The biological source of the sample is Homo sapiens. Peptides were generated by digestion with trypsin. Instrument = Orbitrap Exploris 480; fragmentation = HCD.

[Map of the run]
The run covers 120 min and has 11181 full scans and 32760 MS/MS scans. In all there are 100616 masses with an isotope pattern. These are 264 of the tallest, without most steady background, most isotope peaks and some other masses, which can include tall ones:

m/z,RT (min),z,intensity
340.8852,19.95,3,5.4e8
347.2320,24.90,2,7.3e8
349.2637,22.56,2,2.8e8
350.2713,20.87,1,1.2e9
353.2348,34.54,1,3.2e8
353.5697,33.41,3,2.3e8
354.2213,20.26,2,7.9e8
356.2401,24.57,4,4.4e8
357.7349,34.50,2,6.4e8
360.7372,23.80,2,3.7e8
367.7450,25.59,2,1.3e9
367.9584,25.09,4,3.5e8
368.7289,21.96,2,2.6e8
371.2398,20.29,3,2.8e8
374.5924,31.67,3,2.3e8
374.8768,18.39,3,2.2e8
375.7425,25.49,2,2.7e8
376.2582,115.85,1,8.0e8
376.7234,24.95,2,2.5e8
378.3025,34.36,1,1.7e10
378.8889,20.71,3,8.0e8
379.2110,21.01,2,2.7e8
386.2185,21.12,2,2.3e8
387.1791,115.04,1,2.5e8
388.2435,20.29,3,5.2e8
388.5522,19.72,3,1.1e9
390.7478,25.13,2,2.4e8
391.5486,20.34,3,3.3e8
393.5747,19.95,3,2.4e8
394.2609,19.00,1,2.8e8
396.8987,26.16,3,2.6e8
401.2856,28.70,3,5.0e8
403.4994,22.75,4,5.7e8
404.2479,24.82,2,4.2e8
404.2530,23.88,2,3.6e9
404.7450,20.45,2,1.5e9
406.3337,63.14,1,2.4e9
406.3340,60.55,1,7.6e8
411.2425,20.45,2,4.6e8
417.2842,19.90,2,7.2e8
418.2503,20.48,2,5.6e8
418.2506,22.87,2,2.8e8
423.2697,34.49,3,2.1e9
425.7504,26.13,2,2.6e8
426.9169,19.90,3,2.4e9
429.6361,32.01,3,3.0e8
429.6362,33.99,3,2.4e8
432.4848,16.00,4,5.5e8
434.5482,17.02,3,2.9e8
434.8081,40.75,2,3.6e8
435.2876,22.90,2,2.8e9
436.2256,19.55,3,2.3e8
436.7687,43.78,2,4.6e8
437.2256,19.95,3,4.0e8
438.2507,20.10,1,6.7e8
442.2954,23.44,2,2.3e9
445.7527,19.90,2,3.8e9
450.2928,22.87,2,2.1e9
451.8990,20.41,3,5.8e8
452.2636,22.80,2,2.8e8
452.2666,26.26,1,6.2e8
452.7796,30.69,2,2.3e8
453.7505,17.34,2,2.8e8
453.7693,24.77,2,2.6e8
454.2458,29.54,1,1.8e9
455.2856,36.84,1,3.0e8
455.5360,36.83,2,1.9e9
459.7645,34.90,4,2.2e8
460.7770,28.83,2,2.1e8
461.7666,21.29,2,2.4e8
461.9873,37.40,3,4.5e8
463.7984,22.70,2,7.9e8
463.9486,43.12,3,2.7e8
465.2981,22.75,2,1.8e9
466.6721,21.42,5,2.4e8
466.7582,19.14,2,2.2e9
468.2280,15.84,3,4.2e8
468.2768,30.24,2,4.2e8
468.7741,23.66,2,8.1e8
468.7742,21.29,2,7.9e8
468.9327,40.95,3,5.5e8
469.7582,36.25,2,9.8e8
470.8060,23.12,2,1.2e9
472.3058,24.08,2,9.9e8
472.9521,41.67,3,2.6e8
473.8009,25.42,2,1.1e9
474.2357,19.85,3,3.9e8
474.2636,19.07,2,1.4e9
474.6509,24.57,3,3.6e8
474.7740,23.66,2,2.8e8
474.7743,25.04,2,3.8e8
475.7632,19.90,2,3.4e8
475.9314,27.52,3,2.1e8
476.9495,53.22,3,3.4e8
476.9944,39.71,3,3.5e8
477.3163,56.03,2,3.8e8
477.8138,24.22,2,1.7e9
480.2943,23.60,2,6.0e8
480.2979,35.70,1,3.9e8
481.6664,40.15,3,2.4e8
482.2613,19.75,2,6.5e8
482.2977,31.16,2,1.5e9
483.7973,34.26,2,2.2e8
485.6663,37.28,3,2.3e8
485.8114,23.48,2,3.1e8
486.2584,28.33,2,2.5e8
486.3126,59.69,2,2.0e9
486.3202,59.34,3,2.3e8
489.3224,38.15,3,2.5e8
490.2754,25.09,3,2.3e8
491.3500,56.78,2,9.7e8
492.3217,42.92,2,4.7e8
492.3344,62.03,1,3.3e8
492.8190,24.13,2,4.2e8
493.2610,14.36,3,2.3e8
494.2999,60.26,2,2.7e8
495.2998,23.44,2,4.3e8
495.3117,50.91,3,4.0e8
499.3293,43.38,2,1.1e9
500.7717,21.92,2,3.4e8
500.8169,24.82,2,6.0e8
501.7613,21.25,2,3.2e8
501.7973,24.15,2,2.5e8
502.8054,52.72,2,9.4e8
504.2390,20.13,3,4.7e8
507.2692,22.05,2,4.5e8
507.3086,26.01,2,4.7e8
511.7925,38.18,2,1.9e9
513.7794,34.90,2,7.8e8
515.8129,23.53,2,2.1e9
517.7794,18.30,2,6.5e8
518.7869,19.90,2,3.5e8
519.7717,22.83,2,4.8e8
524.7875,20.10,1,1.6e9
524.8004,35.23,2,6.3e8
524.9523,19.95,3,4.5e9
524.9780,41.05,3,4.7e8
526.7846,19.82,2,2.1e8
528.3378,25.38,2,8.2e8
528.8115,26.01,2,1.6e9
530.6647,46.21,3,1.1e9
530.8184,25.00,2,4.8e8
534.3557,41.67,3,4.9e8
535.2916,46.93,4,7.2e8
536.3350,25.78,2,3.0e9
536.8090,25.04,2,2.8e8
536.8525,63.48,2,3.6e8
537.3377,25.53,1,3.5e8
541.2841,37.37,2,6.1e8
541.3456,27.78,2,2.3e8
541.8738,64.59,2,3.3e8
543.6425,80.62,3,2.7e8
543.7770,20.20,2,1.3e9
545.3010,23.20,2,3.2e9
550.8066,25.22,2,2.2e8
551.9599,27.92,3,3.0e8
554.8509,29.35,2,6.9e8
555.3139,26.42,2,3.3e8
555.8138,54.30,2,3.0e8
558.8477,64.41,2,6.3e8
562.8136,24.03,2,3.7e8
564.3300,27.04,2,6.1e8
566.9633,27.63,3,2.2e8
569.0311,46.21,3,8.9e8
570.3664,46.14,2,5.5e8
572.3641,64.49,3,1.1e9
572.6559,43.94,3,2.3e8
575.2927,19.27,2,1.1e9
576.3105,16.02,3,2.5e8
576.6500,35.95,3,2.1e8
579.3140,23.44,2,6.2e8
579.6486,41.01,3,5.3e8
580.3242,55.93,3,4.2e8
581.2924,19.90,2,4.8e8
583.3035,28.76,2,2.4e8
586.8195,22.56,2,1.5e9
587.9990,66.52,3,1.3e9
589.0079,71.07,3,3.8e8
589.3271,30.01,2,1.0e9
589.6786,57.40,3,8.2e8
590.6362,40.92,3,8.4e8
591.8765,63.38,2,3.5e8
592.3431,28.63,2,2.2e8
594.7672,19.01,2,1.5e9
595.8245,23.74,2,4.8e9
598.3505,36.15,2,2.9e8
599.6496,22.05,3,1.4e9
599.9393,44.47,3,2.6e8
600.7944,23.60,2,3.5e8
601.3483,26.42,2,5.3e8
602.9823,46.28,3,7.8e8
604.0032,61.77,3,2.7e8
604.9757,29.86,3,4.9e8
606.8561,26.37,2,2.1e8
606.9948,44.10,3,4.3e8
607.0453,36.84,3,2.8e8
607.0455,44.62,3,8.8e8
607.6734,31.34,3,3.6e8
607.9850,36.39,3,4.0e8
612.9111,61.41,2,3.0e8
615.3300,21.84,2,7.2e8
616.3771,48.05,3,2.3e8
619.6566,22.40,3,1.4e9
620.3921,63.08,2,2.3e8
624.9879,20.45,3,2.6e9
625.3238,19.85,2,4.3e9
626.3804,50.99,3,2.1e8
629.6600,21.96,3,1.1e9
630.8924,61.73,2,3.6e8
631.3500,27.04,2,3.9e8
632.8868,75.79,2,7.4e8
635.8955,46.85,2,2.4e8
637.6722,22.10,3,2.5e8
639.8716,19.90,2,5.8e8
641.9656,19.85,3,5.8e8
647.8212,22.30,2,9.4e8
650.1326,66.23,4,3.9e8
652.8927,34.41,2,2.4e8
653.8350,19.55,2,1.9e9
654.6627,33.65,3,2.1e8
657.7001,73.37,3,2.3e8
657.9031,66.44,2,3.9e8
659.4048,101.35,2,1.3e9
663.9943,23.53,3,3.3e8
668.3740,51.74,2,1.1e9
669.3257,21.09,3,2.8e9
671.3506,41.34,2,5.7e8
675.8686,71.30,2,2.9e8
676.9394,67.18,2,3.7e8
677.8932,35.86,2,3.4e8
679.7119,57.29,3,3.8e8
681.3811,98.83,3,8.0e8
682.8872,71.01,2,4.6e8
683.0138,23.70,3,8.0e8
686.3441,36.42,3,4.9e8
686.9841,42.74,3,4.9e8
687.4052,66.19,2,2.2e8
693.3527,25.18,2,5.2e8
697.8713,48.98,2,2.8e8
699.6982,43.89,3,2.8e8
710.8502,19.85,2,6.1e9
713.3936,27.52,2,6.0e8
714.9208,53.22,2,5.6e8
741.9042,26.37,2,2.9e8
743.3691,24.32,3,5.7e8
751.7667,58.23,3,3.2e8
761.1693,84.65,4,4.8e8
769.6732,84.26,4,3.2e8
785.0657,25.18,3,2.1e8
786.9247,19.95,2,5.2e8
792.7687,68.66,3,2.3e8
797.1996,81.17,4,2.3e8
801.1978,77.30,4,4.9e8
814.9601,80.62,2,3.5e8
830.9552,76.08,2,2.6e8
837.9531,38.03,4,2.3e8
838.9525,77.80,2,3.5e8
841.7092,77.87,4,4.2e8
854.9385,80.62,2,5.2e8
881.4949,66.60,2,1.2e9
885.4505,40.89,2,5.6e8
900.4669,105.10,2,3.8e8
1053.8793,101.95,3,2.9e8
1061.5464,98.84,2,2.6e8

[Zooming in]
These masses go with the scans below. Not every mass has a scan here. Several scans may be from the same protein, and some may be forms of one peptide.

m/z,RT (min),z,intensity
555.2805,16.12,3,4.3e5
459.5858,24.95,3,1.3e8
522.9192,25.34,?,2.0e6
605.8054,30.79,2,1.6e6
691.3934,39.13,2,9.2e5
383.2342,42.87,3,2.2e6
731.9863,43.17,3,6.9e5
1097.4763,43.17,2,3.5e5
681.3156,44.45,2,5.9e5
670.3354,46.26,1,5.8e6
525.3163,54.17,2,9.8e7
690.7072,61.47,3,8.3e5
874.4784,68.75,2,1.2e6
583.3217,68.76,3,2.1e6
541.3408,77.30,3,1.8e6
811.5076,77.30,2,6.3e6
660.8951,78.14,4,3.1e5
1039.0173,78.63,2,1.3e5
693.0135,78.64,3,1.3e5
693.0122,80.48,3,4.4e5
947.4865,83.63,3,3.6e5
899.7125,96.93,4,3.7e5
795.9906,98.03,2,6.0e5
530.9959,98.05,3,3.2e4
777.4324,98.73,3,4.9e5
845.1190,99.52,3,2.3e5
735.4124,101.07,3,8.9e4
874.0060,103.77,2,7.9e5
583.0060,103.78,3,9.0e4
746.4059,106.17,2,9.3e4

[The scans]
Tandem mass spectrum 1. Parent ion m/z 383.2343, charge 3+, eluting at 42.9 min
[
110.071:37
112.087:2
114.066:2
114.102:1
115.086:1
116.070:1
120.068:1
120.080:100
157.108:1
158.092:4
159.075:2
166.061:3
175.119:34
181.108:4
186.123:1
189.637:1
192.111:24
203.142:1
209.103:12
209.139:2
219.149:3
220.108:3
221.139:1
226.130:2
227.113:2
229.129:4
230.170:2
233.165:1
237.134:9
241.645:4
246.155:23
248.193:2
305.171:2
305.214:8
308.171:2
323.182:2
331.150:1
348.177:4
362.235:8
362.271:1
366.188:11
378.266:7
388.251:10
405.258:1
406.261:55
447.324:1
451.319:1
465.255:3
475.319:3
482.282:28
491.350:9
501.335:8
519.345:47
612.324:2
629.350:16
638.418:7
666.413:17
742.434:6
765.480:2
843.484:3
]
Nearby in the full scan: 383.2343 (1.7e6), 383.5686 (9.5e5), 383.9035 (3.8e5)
What it could be:
#1 (tmtpro)-TLFVHAR (99%)
From: Cadherin-13 (CDH13, P55290)
Peak labels: 110.07: immonium H, 112.09: immonium R-NH3, 120.08: immonium F, 157.11: y1-H2O, 158.09: y1-NH3, 175.12: y1, 181.11: internal HA-CO, 192.11: y3++, 209.10: internal HA, 209.14: internal VH-CO, 229.13: y2-NH3, 237.13: internal VH, 241.65: y4++, 246.16: y2, 305.21: whole tag, 308.17: internal VHA, 366.19: y3-NH3, 378.27: a1, 406.26: b1, 465.26: y4-NH3, 482.28: y4, 491.35: a2, 501.34: b2-H2O, 519.35: b2, 612.32: y5-NH3, 629.35: y5, 638.42: a3, 666.41: b3, 742.43: y6, 765.48: b4

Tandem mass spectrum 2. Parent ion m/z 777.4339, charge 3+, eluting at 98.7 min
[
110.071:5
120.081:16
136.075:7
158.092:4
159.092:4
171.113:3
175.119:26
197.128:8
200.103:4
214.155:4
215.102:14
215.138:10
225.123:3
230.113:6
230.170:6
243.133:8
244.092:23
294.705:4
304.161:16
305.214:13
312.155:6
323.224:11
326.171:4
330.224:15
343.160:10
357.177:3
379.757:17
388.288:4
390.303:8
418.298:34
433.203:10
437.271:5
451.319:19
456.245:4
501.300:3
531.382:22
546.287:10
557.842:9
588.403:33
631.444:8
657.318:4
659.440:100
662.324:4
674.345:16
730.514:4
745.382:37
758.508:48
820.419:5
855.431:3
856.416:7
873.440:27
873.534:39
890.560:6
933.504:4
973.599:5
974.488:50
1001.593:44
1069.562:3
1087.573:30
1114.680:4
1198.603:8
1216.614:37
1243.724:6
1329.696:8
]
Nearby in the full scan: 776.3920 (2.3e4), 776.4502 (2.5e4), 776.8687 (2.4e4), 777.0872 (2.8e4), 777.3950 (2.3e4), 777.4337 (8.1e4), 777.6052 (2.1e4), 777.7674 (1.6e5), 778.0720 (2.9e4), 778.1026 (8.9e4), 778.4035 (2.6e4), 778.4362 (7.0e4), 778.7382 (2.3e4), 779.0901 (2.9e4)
What it could be:
#1 (tmtpro)-IIGAVDQIQ(deam)LTQAQLEER (99%)
From: Caveolae-associated protein 1 (CAVIN1, Q6NZI2)
Peak labels: 158.09: y1-NH3, 171.11: internal IG, 175.12: y1, 197.13: internal LT-H2O, 200.10: internal QA, 215.10: internal VD, 215.14: internal LT, 230.11: internal TQ, 243.13: internal IQ(deam), 244.09: internal DQ, 304.16: y2, 305.21: whole tag, 343.16: internal VDQ, 357.18: internal DQI, 390.30: a1, 418.30: b1, 433.20: y3, 456.25: internal VDQI, 531.38: b2, 546.29: y4, 588.40: b3, 631.44: a4, 657.32: y5-NH3, 659.44: b4, 674.35: y5, 730.51: a5, 745.38: y6, 758.51: b5, 855.43: y7-H2O, 856.42: y7-NH3, 873.44: y7, 873.53: b6, 973.60: a7, 974.49: y8, 1001.59: b7, 1069.56: y9-H2O, 1087.57: y9, 1114.68: b8, 1198.60: y10-H2O, 1216.61: y10, 1243.72: b9, 1329.70: y11

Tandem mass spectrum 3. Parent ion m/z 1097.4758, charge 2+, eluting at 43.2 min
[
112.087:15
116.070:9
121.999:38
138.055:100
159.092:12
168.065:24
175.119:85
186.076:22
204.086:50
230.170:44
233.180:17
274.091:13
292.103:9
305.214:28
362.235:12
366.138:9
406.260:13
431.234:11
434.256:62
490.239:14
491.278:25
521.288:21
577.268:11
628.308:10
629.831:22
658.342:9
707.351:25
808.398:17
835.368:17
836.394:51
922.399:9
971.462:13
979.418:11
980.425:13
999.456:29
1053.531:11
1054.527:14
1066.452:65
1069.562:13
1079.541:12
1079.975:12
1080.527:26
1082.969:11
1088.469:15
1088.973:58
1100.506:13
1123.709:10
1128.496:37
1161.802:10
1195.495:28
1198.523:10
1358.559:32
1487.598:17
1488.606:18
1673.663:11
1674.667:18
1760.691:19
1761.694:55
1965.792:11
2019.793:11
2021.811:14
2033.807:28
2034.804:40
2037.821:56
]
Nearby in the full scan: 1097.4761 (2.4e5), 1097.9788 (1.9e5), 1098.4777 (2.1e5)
What it could be:
#1 (tmtpro)-ESGEEYESGSGSNSWER (99%)
From: Filaggrin-2 (FLG2, Q5D862), a common contaminant
Peak labels: 112.09: immonium R-NH3, 159.09: immonium W, 175.12: y1, 305.21: whole tag, 406.26: a1, 434.26: b1, 490.24: y3, 521.29: b2, 577.27: y4, 707.35: b4, 808.40: a5, 835.37: y7, 836.39: b5, 922.40: y8, 971.46: a6, 979.42: y9, 980.43: y9 isotope, 999.46: b6, 1066.45: y10, 1088.47: prec-H2O++, 1100.51: a7, 1128.50: b7, 1195.50: y11, 1358.56: y12, 1487.60: y13, 1488.61: y13 isotope, 1673.66: y15, 1674.67: y15 isotope, 1760.69: y16

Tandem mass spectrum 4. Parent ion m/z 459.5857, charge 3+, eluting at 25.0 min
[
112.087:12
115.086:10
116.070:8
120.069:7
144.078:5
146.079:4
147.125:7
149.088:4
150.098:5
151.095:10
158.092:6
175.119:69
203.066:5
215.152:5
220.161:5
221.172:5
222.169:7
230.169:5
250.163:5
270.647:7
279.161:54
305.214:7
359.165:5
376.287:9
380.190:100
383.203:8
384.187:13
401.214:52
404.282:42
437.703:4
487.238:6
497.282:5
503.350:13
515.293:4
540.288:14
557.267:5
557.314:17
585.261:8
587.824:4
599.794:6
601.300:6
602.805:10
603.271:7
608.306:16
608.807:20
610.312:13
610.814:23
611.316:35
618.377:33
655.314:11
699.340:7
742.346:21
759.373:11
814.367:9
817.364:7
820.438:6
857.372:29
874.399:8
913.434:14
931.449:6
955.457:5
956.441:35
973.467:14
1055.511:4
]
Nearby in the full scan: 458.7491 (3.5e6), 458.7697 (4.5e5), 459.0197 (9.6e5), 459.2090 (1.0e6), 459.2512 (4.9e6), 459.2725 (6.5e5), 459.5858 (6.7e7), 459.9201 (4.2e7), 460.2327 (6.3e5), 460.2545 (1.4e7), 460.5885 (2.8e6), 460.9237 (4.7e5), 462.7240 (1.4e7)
What it could be:
#1 (tmtpro)-VVDSDRPER (99%)
From: Cadherin-13 (CDH13, P55290)
Peak labels: 112.09: immonium R-NH3, 158.09: y1-NH3, 175.12: y1, 203.07: internal DS, 270.65: y4-NH3++, 279.16: y4++, 305.21: whole tag, 359.17: internal SDR, 376.29: a1, 380.19: y6++, 383.20: y3-H2O, 384.19: y3-NH3, 401.21: y3, 404.28: b1, 437.70: y7++, 487.24: y8++, 503.35: b2, 540.29: y4-NH3, 557.31: y4, 618.38: b3, 655.31: y5-NH3, 742.35: y6-NH3, 759.37: y6, 820.44: b5, 857.37: y7-NH3, 874.40: y7, 955.46: y8-H2O, 956.44: y8-NH3, 973.47: y8

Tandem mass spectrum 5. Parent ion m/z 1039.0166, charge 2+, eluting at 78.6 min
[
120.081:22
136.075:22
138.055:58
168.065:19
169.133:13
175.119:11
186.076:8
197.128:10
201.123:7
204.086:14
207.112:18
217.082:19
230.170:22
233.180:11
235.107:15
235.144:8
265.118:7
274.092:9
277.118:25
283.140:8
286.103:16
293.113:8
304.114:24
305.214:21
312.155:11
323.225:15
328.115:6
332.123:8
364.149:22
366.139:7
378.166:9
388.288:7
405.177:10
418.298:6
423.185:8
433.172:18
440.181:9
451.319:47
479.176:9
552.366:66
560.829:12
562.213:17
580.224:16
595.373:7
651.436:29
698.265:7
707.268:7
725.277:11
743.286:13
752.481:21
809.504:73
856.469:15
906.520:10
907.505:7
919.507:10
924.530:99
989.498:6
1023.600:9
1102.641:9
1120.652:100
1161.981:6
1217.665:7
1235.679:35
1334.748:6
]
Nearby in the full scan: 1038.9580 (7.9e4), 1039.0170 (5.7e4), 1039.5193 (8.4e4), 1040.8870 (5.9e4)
What it could be:
#1 TDSFEYVDPVDGTVTK(tmtpro) (99%)
From: Phosphoglucomutase-like protein 5 (PGM5, Q15124)
Peak labels: 120.08: immonium F, 136.08: immonium Y, 169.13: internal PV-CO, 197.13: internal PV, 201.12: internal TV, 207.11: internal SF-CO, 217.08: b2, 235.11: internal SF, 265.12: internal EY-CO, 277.12: internal FE, 286.10: b3-H2O, 293.11: internal EY, 304.11: b3, 305.21: whole tag, 312.16: internal VDP, 364.15: internal SFE, 378.17: internal YVD, 433.17: b4-H2O, 440.18: internal FEY, 451.32: y1, 479.18: internal DSFE, 552.37: y2, 560.83: y8++, 562.21: b5-H2O, 580.22: b5, 651.44: y3, 725.28: b6-H2O, 743.29: b6, 752.48: y4, 809.50: y5, 906.52: y6-H2O, 907.51: y6-NH3, 924.53: y6, 1023.60: y7, 1102.64: y8-H2O, 1120.65: y8, 1217.67: y9-H2O, 1235.68: y9, 1334.75: y10

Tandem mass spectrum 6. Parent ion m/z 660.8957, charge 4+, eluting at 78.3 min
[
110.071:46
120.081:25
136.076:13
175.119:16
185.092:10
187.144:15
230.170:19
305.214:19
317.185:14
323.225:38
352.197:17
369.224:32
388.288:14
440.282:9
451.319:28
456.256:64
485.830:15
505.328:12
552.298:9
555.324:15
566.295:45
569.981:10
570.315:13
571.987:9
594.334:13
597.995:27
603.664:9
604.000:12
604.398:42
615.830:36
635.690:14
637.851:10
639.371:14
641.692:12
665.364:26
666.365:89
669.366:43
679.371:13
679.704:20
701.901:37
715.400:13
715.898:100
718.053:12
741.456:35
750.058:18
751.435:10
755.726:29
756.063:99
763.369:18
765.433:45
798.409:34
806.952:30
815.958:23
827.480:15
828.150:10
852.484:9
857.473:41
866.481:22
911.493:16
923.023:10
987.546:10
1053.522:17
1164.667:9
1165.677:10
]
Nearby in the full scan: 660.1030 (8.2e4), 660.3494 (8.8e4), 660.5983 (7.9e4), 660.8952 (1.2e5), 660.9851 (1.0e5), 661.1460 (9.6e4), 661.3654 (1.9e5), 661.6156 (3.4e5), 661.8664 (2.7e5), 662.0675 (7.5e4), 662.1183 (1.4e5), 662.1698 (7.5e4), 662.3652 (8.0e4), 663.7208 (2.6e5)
What it could be:
#1 (tmtpro)-RGDSPWQVVLLDSK(tmtpro)K(tmtpro) (90%)
From: Vitamin K-dependent protein C (PROC, P04070)
Peak labels: 305.21: whole tag, 317.19: b3++, 451.32: y1, 485.83: y3++, 566.30: b7++, 615.83: b8++, 665.36: b9++
Probable second peptide in the scan: (tmtpro)-DTLTSRPAQGVVTTLENVSPPR (4+), giving 175.12: y1, 369.22: y3, 456.26: y4, 555.32: y5, 669.37: y6, 798.41: y7, 911.49: y8

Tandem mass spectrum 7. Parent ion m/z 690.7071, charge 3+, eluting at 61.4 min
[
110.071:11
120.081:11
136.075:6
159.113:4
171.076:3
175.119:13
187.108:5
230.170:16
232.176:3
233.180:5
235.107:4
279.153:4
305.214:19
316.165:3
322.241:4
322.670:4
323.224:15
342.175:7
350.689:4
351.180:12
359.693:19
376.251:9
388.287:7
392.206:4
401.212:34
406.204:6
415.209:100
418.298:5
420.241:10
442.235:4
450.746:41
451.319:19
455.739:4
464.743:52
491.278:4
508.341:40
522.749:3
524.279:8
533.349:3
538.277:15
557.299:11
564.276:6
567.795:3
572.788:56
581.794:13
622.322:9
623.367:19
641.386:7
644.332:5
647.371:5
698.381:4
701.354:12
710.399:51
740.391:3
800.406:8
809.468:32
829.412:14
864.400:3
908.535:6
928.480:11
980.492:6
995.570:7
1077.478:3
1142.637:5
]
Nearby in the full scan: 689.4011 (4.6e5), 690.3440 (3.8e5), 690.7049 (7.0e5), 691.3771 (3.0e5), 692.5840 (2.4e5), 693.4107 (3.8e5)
What it could be:
#1 (tmtpro)-DHSGQVFSVVSN(deam)GK(tmtpro) (99%)
From: Thrombospondin-1 (THBS1, P07996)
Peak labels: 110.07: immonium H, 120.08: immonium F, 159.11: internal SV-CO, 187.11: internal SV, 235.11: internal FS, 279.15: b2++, 305.21: whole tag, 322.67: b3++, 342.18: b4-H2O++, 351.18: b4++, 406.20: b5-H2O++, 415.21: b5++, 420.24: b1, 451.32: y1, 455.74: b6-H2O++, 464.74: b6++, 508.34: y2, 538.28: b7++, 557.30: b2, 572.79: b8-H2O++, 581.79: b8++, 622.32: b9-H2O++, 623.37: y3, 644.33: b3, 701.35: b4, 710.40: y4, 809.47: y5, 829.41: b5, 908.54: y6, 928.48: b6, 995.57: y7, 1142.64: y8

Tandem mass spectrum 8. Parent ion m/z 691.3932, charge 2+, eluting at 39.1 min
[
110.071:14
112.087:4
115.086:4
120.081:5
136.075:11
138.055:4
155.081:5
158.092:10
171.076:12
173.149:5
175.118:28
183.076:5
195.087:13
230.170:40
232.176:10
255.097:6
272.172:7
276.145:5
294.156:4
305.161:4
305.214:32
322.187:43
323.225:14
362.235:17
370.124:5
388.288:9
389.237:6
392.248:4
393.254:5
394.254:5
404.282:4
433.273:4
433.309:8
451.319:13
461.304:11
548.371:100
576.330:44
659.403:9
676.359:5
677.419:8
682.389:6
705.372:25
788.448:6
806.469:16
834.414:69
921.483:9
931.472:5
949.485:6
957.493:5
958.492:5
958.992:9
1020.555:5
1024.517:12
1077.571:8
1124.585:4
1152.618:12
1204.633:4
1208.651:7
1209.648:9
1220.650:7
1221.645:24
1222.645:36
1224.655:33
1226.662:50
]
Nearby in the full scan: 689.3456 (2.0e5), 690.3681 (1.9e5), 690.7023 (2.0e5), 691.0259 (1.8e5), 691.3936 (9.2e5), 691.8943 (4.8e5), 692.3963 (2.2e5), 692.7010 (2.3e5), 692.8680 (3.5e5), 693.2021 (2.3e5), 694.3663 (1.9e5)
What it could be:
#1 (tmtpro)-GVDQ(deam)EPK(tmtpro) (99%)
From: Cadherin-13 (CDH13, P55290)
Peak labels: 305.21: whole tag, 362.24: b1, 433.31: a2, 451.32: y1, 461.30: b2, 548.37: y2, 576.33: b3, 659.40: y3-H2O, 677.42: y3, 682.39: prec-H2O++, 705.37: b4, 788.45: y4-H2O, 834.41: b5, 921.48: y5, 931.47: b6, 1020.56: y6

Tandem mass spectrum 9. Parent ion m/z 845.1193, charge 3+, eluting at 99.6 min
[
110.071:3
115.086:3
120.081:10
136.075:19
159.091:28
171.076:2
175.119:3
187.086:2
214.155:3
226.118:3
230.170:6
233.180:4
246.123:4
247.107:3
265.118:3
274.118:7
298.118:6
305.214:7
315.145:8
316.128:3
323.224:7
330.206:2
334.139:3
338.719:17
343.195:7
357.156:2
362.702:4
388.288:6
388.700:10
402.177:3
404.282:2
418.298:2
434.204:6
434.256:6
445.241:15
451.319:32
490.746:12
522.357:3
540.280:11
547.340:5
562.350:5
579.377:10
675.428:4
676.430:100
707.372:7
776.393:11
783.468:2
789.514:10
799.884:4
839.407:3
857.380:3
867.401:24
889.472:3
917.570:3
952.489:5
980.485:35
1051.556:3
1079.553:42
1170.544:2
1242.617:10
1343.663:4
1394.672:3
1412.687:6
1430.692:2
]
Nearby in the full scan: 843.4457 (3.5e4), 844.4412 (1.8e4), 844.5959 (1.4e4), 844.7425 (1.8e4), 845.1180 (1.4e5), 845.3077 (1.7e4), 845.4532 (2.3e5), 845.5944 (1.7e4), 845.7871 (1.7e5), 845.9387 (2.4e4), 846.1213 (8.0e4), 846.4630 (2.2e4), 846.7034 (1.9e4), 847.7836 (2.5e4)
What it could be:
#1 (tmtpro)-ELC(cam)C(cam)LVYTSWQIPQK(tmtpro) (99%)
From: C-C motif chemokine 18 (CCL18, P55774)
Peak labels: 136.08: immonium Y, 159.09: immonium W, 226.12: internal PQ, 246.12: internal SW-CO, 247.11: internal YT-H2O, 265.12: internal YT, 274.12: internal SW, 305.21: whole tag, 315.15: internal WQ, 330.21: y3-NH3++, 338.72: y3++, 402.18: internal SWQ, 434.26: b1, 451.32: y1, 547.34: b2, 562.35: y2-NH3, 579.38: y2, 676.43: y3, 707.37: b3, 789.51: y4, 839.41: a4, 867.40: b4, 917.57: y5, 952.49: a5, 980.49: b5, 1051.56: a6, 1079.55: b6, 1242.62: b7, 1343.66: b8, 1412.69: b9-H2O, 1430.69: b9

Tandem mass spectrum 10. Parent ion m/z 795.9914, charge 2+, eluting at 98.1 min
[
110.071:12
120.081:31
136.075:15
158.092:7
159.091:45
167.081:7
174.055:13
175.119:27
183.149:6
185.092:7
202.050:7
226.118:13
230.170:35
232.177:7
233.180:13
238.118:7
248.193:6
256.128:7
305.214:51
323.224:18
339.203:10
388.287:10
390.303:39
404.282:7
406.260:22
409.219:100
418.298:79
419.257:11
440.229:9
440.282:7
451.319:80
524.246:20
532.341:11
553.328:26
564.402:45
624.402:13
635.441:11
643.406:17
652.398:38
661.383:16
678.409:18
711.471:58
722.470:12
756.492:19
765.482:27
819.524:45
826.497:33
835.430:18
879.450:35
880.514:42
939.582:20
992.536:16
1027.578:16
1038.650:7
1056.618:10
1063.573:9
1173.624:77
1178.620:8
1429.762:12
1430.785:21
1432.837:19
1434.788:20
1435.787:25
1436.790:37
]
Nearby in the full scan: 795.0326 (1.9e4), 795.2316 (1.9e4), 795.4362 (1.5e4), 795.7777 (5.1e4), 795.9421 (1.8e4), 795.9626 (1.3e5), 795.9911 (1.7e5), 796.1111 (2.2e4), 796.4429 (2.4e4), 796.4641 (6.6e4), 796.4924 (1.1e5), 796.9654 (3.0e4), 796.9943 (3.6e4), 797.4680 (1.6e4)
What it could be:
#1 (tmtpro)-TFVLN(deam)FIK(tmtpro) (99%)
From: Vitamin K-dependent protein C (PROC, P04070)
Peak labels: 120.08: immonium F, 305.21: whole tag, 406.26: b1, 451.32: y1, 553.33: b2, 564.40: y2, 624.40: a3, 652.40: b3, 711.47: y3, 765.48: b4, 826.50: y4, 880.51: b5, 939.58: y5, 1027.58: b6, 1038.65: y6

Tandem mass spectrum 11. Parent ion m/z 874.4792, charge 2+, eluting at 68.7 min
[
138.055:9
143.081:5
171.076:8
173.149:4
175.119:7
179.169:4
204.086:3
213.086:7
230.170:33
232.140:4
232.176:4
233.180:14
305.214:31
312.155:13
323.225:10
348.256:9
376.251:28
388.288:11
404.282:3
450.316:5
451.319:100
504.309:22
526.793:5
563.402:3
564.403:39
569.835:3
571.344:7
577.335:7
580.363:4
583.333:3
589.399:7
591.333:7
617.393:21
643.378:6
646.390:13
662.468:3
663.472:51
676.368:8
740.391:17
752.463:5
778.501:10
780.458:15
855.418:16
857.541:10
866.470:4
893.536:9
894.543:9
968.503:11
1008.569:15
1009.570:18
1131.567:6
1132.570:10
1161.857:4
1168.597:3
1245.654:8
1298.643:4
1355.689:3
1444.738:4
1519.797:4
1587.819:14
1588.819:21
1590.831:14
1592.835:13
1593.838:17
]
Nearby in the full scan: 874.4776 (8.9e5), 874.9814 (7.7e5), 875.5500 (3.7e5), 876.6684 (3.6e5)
What it could be:
#1 (tmtpro)-AQLYIDC(cam)EK(tmtpro) (99%)
From: Thrombospondin-1 (THBS1, P07996)
Peak labels: 305.21: whole tag, 348.26: a1, 376.25: b1, 451.32: y1, 504.31: b2, 580.36: y2, 589.40: a3, 617.39: b3, 740.39: y3, 752.46: a4, 780.46: b4, 855.42: y4, 893.54: b5, 894.54: b5 isotope, 968.50: y5, 1008.57: b6, 1009.57: b6 isotope, 1131.57: y6, 1168.60: b7, 1355.69: y8-NH3

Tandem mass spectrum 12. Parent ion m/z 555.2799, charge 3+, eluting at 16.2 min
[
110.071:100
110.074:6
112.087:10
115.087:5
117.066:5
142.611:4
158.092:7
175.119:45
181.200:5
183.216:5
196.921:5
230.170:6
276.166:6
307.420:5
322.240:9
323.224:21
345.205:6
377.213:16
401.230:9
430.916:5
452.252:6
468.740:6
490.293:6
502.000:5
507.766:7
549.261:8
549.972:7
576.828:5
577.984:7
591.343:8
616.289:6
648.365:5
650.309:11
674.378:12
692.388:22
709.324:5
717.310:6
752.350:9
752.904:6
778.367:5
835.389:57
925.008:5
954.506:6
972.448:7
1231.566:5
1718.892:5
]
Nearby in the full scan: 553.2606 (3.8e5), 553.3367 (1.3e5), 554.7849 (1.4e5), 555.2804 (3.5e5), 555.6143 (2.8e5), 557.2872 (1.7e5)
What it could be:
#1 (tmtpro)-QGTTHGQTGDTTR (99%)
From: Filaggrin-2 (FLG2, Q5D862), a common contaminant
Peak labels: 110.07: immonium H, 112.09: immonium R-NH3, 158.09: y1-NH3, 175.12: y1, 276.17: y2, 377.21: y3, 490.29: b2, 507.77: b7++, 549.26: y5, 591.34: b3, 616.29: y12++, 650.31: y6, 674.38: b4-H2O, 692.39: b4, 778.37: y7, 835.39: y8, 972.45: y9, 1231.57: y12

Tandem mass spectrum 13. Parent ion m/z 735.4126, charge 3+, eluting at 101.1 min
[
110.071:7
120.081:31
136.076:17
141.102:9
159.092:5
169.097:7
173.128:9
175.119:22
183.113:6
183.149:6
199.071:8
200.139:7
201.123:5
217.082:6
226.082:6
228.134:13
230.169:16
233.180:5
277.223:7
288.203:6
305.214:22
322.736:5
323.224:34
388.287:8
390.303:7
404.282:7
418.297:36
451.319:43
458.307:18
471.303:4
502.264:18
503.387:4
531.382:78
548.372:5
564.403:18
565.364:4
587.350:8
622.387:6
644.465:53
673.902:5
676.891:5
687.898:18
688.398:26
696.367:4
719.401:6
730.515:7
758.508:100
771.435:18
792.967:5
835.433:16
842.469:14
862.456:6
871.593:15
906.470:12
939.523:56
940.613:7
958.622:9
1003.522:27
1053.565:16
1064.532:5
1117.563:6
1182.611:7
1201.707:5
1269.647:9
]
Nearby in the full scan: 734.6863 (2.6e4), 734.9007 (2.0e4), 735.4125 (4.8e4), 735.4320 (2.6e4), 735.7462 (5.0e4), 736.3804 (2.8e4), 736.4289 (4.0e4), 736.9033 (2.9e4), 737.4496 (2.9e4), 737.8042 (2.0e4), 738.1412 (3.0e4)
What it could be:
#1 (tmtpro)-LLLNLSENPAM(ox)TEGLLR (99%)
From: Armadillo repeat-containing protein 10 (ARMC10, Q8N2F6)
Peak labels: 141.10: internal PA-CO, 169.10: internal PA, 173.13: internal LS-CO, 175.12: y1, 183.11: internal LS-H2O, 199.07: internal SE-H2O, 200.14: internal LN-CO, 201.12: internal LS, 217.08: internal SE, 228.13: internal LN, 288.20: y2, 305.21: whole tag, 390.30: a1, 418.30: b1, 458.31: y4, 502.26: y9++, 503.39: a2, 531.38: b2, 587.35: y5, 644.47: b3, 688.40: y6, 730.52: a4, 758.51: b4, 771.44: y7-CH4SO, 835.43: y7, 842.47: y8-CH4SO, 871.59: b5, 906.47: y8, 939.52: y9-CH4SO, 940.61: b6-H2O, 958.62: b6, 1003.52: y9, 1053.57: y10-CH4SO, 1117.56: y10, 1182.61: y11-CH4SO, 1201.71: b8, 1269.65: y12-CH4SO

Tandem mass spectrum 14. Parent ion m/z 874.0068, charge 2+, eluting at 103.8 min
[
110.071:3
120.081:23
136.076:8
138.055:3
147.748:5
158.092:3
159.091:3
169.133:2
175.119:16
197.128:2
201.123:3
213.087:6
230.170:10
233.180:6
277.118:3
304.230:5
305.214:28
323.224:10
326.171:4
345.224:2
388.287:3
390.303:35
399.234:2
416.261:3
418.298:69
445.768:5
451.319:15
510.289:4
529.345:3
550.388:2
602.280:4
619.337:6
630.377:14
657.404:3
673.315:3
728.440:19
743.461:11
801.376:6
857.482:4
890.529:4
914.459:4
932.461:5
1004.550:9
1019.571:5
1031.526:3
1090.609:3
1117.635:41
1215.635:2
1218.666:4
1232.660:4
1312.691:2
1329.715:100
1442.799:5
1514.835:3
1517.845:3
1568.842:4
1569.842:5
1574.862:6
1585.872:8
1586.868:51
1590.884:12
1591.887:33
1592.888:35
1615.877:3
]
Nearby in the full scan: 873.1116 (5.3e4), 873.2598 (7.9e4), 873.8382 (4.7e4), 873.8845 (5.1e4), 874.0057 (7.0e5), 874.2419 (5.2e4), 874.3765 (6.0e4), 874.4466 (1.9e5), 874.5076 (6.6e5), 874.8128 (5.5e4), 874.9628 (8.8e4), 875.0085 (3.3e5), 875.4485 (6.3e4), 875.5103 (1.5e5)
What it could be:
#1 (tmtpro)-LPDIFEAQIAGLR (99%)
From: Keratin, type II cytoskeletal 7 (KRT7, P08729) (or a close relative)
Peak labels: 120.08: immonium F, 158.09: y1-NH3, 175.12: y1, 213.09: internal PD, 277.12: internal FE, 305.21: whole tag, 326.17: internal PDI, 345.22: y3, 390.30: a1, 399.23: y4-NH3, 416.26: y4, 418.30: b1, 529.35: y5, 602.28: internal PDIFE, 630.38: b3, 657.40: y6, 673.32: internal PDIFEA, 728.44: y7, 743.46: b4, 857.48: y8, 890.53: b5, 1004.55: y9, 1019.57: b6, 1090.61: b7, 1117.64: y10, 1215.64: y11-NH3, 1218.67: b8, 1232.66: y11, 1312.69: y12-NH3, 1329.72: y12

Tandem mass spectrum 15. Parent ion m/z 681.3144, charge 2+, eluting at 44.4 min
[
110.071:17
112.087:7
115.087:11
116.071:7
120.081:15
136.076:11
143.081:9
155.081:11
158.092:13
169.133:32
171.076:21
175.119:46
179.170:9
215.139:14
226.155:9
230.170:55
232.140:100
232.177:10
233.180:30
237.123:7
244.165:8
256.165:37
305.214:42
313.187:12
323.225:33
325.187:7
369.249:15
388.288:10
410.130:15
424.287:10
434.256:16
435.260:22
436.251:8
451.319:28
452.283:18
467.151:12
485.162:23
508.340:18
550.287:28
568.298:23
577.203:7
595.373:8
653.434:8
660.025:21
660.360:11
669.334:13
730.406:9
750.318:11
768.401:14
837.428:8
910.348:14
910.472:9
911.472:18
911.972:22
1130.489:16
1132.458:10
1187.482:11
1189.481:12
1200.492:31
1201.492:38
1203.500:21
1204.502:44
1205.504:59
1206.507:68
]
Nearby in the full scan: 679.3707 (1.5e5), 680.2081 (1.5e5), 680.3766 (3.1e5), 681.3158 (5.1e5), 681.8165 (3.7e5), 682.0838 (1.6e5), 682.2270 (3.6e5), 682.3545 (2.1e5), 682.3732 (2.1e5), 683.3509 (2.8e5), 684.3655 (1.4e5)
What it could be:
#1 (tmtpro)-FC(cam)GVC(cam)SDGR (99%)
From: CCN family member 3 (CCN3, P48745)
Peak labels: 112.09: immonium R-NH3, 120.08: immonium F, 158.09: y1-NH3, 175.12: y1, 232.14: y2, 305.21: whole tag, 424.29: a1, 452.28: b1, 577.20: y5-NH3, 669.33: b3, 750.32: y7, 768.40: b4, 910.35: y8, 1130.49: b7

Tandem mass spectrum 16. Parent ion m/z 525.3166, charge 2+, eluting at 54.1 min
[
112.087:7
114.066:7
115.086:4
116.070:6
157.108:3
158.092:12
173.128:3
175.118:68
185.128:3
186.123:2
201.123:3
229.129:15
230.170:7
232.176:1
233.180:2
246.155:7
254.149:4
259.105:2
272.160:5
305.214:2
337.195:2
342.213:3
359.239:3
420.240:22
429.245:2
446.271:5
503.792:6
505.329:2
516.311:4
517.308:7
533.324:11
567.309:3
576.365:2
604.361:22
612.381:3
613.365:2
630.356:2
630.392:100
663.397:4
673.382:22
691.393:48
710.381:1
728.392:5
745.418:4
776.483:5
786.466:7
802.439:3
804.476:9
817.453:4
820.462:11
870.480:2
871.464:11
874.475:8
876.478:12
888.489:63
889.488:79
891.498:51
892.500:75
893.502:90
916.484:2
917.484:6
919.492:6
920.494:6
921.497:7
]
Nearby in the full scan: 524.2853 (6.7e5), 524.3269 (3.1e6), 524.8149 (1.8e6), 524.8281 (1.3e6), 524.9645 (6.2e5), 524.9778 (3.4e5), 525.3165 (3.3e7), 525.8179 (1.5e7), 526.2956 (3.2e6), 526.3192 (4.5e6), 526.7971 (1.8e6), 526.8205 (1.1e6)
What it could be:
#1 (tmtpro)-DLASIAR (99%)
From: Thrombospondin-1 (THBS1, P07996)
Peak labels: 112.09: immonium R-NH3, 157.11: y1-H2O, 158.09: y1-NH3, 173.13: internal SI-CO, 175.12: y1, 185.13: internal LA, 201.12: internal SI, 229.13: y2-NH3, 246.16: y2, 254.15: internal LAS-H2O, 272.16: internal LAS, 305.21: whole tag, 342.21: y3-NH3, 359.24: y3, 420.24: b1, 429.25: y4-NH3, 446.27: y4, 505.33: a2, 516.31: prec-H2O++, 517.31: y5, 533.32: b2, 576.37: a3, 604.36: b3, 612.38: y6-H2O, 613.37: y6-NH3, 630.39: y6, 663.40: a4, 673.38: b4-H2O, 691.39: b4, 776.48: a5, 786.47: b5-H2O, 804.48: b5

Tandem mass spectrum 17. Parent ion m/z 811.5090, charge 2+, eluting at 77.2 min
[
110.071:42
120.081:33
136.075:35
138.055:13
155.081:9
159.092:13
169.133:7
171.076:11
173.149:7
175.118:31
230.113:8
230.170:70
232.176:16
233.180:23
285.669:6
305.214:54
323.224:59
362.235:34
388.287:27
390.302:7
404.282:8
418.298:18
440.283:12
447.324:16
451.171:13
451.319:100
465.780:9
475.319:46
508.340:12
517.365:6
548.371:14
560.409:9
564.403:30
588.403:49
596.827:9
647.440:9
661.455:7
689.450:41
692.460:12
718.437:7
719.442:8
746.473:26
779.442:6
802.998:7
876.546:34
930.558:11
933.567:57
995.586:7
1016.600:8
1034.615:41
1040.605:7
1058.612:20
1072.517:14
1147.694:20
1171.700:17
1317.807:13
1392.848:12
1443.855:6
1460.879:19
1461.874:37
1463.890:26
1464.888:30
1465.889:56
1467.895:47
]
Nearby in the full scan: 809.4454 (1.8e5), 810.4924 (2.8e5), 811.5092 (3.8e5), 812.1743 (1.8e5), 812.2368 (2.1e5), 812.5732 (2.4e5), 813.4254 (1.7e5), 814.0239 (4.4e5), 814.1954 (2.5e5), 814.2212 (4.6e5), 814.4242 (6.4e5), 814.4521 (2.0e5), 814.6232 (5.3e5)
What it could be:
#1 (tmtpro)-GLLTGPSQLK(tmtpro) (99%)
From: Phosphoglucomutase-like protein 5 (PGM5, Q15124)
Peak labels: 155.08: internal GP, 305.21: whole tag, 362.24: b1, 447.32: a2, 451.32: y1, 475.32: b2, 560.41: a3, 564.40: y2, 588.40: b3, 661.46: a4, 689.45: b4, 692.46: y3, 746.47: b5, 803.00: prec-NH3++, 876.55: y5, 930.56: b7, 933.57: y6, 1016.60: y7-H2O, 1034.62: y7, 1040.61: b8-H2O, 1058.61: b8, 1147.69: y8, 1171.70: b9

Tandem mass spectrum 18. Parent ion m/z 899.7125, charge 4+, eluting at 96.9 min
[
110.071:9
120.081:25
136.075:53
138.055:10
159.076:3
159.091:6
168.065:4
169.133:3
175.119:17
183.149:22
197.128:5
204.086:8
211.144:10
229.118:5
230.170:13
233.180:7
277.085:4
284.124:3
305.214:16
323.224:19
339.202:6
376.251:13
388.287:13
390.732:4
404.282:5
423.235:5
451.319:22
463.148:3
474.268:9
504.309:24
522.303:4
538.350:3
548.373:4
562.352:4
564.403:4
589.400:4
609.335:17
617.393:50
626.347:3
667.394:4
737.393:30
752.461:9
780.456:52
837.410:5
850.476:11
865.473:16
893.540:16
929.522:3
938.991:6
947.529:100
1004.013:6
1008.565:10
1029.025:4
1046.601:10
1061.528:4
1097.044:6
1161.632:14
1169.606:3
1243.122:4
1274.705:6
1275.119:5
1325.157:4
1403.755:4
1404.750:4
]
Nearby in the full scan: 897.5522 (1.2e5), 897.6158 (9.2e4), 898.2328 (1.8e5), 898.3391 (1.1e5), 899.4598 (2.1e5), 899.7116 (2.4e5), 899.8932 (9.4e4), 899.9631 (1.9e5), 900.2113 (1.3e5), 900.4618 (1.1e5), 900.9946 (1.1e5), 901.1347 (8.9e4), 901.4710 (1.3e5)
What it could be:
#1 (tmtpro)-AQLYIDC(cam)EK(tmtpro)M(ox)EN(deam)AELDVPIQSVFTR selected as M+1 (90%)
From: Thrombospondin-1 (THBS1, P07996)
Peak labels: 120.08: immonium F, 136.08: immonium Y, 169.13: internal VP-CO, 175.12: y1, 183.15: internal PI-CO, 197.13: internal VP, 211.14: internal PI, 229.12: internal ID, 277.09: internal M(ox)E, 305.21: whole tag, 339.20: internal PIQ, 376.25: b1, 423.24: y3, 463.15: internal M(ox)EN(deam)A, 474.27: y8++, 504.31: b2, 522.30: y4, 562.35: internal EK(tmtpro), 589.40: a3, 609.34: y5, 617.39: b3, 737.39: y6, 752.46: a4, 780.46: b4, 837.41: internal DC(cam)EK(tmtpro), 850.48: y7, 865.47: b9++, 893.54: b5, 929.52: y8-H2O, 938.99: b10++, 947.53: y8, 1008.57: b6, 1046.60: y9, 1161.63: y10, 1274.71: y11, 1275.12: b16++, 1403.76: y12, 1404.75: y12 isotope

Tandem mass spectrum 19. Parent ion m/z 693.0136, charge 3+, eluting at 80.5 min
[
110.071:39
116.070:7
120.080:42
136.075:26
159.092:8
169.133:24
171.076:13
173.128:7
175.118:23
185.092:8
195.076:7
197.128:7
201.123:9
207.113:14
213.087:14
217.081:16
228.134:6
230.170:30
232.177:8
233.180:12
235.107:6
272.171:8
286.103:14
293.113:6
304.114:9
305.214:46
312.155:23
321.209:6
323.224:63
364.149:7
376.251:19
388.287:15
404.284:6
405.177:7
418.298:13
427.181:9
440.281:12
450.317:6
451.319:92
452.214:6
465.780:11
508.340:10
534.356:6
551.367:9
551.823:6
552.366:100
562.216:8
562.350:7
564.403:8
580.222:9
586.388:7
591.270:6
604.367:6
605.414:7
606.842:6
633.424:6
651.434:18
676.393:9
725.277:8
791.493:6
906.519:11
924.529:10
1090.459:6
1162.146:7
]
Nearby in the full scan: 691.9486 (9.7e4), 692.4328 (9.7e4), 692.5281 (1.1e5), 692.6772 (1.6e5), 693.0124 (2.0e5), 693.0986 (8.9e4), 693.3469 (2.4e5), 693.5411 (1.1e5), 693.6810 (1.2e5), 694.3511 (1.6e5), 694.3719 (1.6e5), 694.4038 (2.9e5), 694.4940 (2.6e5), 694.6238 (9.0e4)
The same neutral mass as scan 5, in a different charge state, but 2 min later. Shared peaks include scan 5's b2, b3, b5, y1, y2, y3 and y6.
What it could be:
#1 TDSFEYVDPVDGTVTK(tmtpro) (90%)
From: Phosphoglucomutase-like protein 5 (PGM5, Q15124)
Peak labels: 120.08: immonium F, 136.08: immonium Y, 217.08: b2, 286.10: b3-H2O, 304.11: b3, 305.21: whole tag, 312.16: internal VDP, 364.15: internal SFE, 427.18: internal DPVD, 451.32: y1, 534.36: y2-H2O, 551.82: y8-H2O++, 552.37: y2, 562.22: b5-H2O, 580.22: b5, 633.42: y3-H2O, 651.43: y3, 725.28: b6-H2O, 791.49: y5-H2O, 906.52: y6-H2O, 924.53: y6

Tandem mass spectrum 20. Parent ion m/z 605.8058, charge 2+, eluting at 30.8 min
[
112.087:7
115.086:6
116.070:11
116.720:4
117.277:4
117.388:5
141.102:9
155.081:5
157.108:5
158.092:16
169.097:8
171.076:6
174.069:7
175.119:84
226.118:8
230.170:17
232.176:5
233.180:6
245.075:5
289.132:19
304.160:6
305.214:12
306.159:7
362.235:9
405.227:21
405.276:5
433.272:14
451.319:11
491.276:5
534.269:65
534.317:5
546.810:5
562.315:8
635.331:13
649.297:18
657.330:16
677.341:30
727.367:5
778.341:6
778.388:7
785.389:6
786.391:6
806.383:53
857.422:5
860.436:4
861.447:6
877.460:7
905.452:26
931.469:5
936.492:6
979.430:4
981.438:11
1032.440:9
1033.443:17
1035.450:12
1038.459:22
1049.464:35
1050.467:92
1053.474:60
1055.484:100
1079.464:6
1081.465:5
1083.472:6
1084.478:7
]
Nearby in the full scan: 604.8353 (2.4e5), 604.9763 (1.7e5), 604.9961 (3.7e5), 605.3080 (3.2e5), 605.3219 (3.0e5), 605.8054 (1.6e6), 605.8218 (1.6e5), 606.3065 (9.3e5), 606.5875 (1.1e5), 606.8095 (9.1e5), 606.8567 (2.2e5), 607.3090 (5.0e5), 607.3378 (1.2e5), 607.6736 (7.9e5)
What it could be:
#1 (tmtpro)-QEDEVMR (99%)
From: Actin-related protein 2/3 complex subunit 3 (ARPC3, O15145)
Peak labels: 112.09: immonium R-NH3, 157.11: y1-H2O, 158.09: y1-NH3, 175.12: y1, 289.13: y2-NH3, 305.21: whole tag, 306.16: y2, 405.23: y3, 405.28: a1, 433.27: b1, 534.27: y4, 534.32: a2, 562.32: b2, 649.30: y5, 677.34: b3, 778.34: y6, 778.39: a4, 806.38: b4, 877.46: a5, 905.45: b5

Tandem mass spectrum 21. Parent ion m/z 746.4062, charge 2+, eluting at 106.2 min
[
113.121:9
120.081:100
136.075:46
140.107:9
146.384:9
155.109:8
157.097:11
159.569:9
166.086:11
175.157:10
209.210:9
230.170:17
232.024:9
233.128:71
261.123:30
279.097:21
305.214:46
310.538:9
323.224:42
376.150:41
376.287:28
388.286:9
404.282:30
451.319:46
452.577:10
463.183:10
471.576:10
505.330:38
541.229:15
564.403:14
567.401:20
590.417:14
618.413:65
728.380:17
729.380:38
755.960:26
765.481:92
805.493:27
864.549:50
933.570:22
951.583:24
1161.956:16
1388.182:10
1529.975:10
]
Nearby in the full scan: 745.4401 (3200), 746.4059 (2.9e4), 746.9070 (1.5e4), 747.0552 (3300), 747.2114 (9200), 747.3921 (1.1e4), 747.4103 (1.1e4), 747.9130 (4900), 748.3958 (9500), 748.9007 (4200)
What it could be:
#1 (tmtpro)-VTIFVSPYDF (99%)
From: Fibulin-7 (FBLN7, Q53RD9)
Peak labels: 120.08: immonium F, 136.08: immonium Y, 166.09: y1, 233.13: internal PY-CO, 261.12: internal PY, 279.10: internal YD, 305.21: whole tag, 376.15: internal PYD, 376.29: a1, 404.28: b1, 463.18: internal SPYD, 505.33: b2, 541.23: y4, 590.42: a3, 618.41: b3, 765.48: b4, 864.55: b5, 933.57: b6-H2O, 951.58: b6

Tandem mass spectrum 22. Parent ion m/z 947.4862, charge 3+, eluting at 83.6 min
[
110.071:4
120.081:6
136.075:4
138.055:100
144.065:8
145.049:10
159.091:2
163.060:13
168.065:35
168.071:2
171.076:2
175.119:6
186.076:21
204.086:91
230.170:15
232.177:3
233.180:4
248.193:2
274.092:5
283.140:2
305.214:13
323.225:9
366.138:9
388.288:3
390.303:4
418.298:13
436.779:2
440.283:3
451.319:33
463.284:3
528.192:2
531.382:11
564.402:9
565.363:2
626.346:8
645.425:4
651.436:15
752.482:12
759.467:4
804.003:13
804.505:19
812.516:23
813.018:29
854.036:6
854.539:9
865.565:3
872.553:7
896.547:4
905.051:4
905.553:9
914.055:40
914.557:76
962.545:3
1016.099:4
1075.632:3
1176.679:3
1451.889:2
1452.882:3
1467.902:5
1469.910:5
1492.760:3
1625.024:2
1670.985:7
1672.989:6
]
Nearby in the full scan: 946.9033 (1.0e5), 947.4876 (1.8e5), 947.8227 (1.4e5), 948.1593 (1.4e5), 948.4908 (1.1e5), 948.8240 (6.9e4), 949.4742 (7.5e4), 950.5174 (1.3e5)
What it could be: not identified

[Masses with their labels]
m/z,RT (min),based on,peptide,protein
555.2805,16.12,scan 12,(tmtpro)-QGTTHGQTGDTTR,"FLG2, a contaminant"
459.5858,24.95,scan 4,(tmtpro)-VVDSDRPER,CDH13
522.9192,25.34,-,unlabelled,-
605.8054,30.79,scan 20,(tmtpro)-QEDEVMR,ARPC3
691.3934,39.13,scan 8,(tmtpro)-GVDQ(deam)EPK(tmtpro),CDH13
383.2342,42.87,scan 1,(tmtpro)-TLFVHAR,CDH13
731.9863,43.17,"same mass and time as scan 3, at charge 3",(tmtpro)-ESGEEYESGSGSNSWER,"FLG2, a contaminant"
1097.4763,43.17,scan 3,(tmtpro)-ESGEEYESGSGSNSWER,"FLG2, a contaminant"
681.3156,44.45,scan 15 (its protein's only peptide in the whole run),(tmtpro)-FC(cam)GVC(cam)SDGR,CCN3 (rests on one peptide)
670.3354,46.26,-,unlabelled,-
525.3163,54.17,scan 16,(tmtpro)-DLASIAR,THBS1
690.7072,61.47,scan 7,(tmtpro)-DHSGQVFSVVSN(deam)GK(tmtpro),THBS1
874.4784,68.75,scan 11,(tmtpro)-AQLYIDC(cam)EK(tmtpro),THBS1
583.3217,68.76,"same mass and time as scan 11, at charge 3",(tmtpro)-AQLYIDC(cam)EK(tmtpro),THBS1
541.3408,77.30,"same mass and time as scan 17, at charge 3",(tmtpro)-GLLTGPSQLK(tmtpro),PGM5
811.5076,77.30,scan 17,(tmtpro)-GLLTGPSQLK(tmtpro),PGM5
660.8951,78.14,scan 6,(tmtpro)-RGDSPWQVVLLDSK(tmtpro)K(tmtpro),PROC
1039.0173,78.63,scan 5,TDSFEYVDPVDGTVTK(tmtpro),PGM5
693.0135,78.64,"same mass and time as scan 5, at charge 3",TDSFEYVDPVDGTVTK(tmtpro),PGM5
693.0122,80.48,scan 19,TDSFEYVDPVDGTVTK(tmtpro),PGM5
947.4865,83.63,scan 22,unlabelled,-
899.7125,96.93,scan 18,(tmtpro)-AQLYIDC(cam)EK(tmtpro)M(ox)EN(deam)AELDVPIQSVFTR selected as M+1,THBS1
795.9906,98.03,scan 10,(tmtpro)-TFVLN(deam)FIK(tmtpro),PROC
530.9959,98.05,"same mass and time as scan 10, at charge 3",(tmtpro)-TFVLN(deam)FIK(tmtpro),PROC
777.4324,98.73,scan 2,(tmtpro)-IIGAVDQIQ(deam)LTQAQLEER,CAVIN1
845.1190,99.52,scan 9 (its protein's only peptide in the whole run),(tmtpro)-ELC(cam)C(cam)LVYTSWQIPQK(tmtpro),CCL18 (rests on one peptide)
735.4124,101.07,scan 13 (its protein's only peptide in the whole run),(tmtpro)-LLLNLSENPAM(ox)TEGLLR,ARMC10 (rests on one peptide)
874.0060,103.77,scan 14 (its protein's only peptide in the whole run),(tmtpro)-LPDIFEAQIAGLR,KRT7 (or a close relative) (rests on one peptide)
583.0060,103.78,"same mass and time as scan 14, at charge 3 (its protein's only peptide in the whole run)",(tmtpro)-LPDIFEAQIAGLR,KRT7 (or a close relative) (rests on one peptide)
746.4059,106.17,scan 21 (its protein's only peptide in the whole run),(tmtpro)-VTIFVSPYDF,FBLN7 (rests on one peptide)

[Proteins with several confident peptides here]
- Scans 1, 4 and 8: 3 peptides of Cadherin-13 (CDH13, P55290). These scans cover residues 93-99, 162-170 and 179-185 of its 713 residues.
- Scans 3 and 12: 2 peptides of Filaggrin-2 (FLG2, Q5D862), a common contaminant. These scans cover residues 218-234 and 2219-2231 of its 2391 residues.
- Scans 5, 17 and 19: 2 peptides of Phosphoglucomutase-like protein 5 (PGM5, Q15124). These scans cover residues 215-224 and 476-491 of its 567 residues.
- Scans 6 and 10: 2 peptides of Vitamin K-dependent protein C (PROC, P04070). These scans cover residues 220-234 and 357-364 of its 461 residues.
- Scans 7, 11, 16 and 18: 4 peptides of Thrombospondin-1 (THBS1, P07996). These scans cover residues 111-124 and 165-196 of its 1170 residues.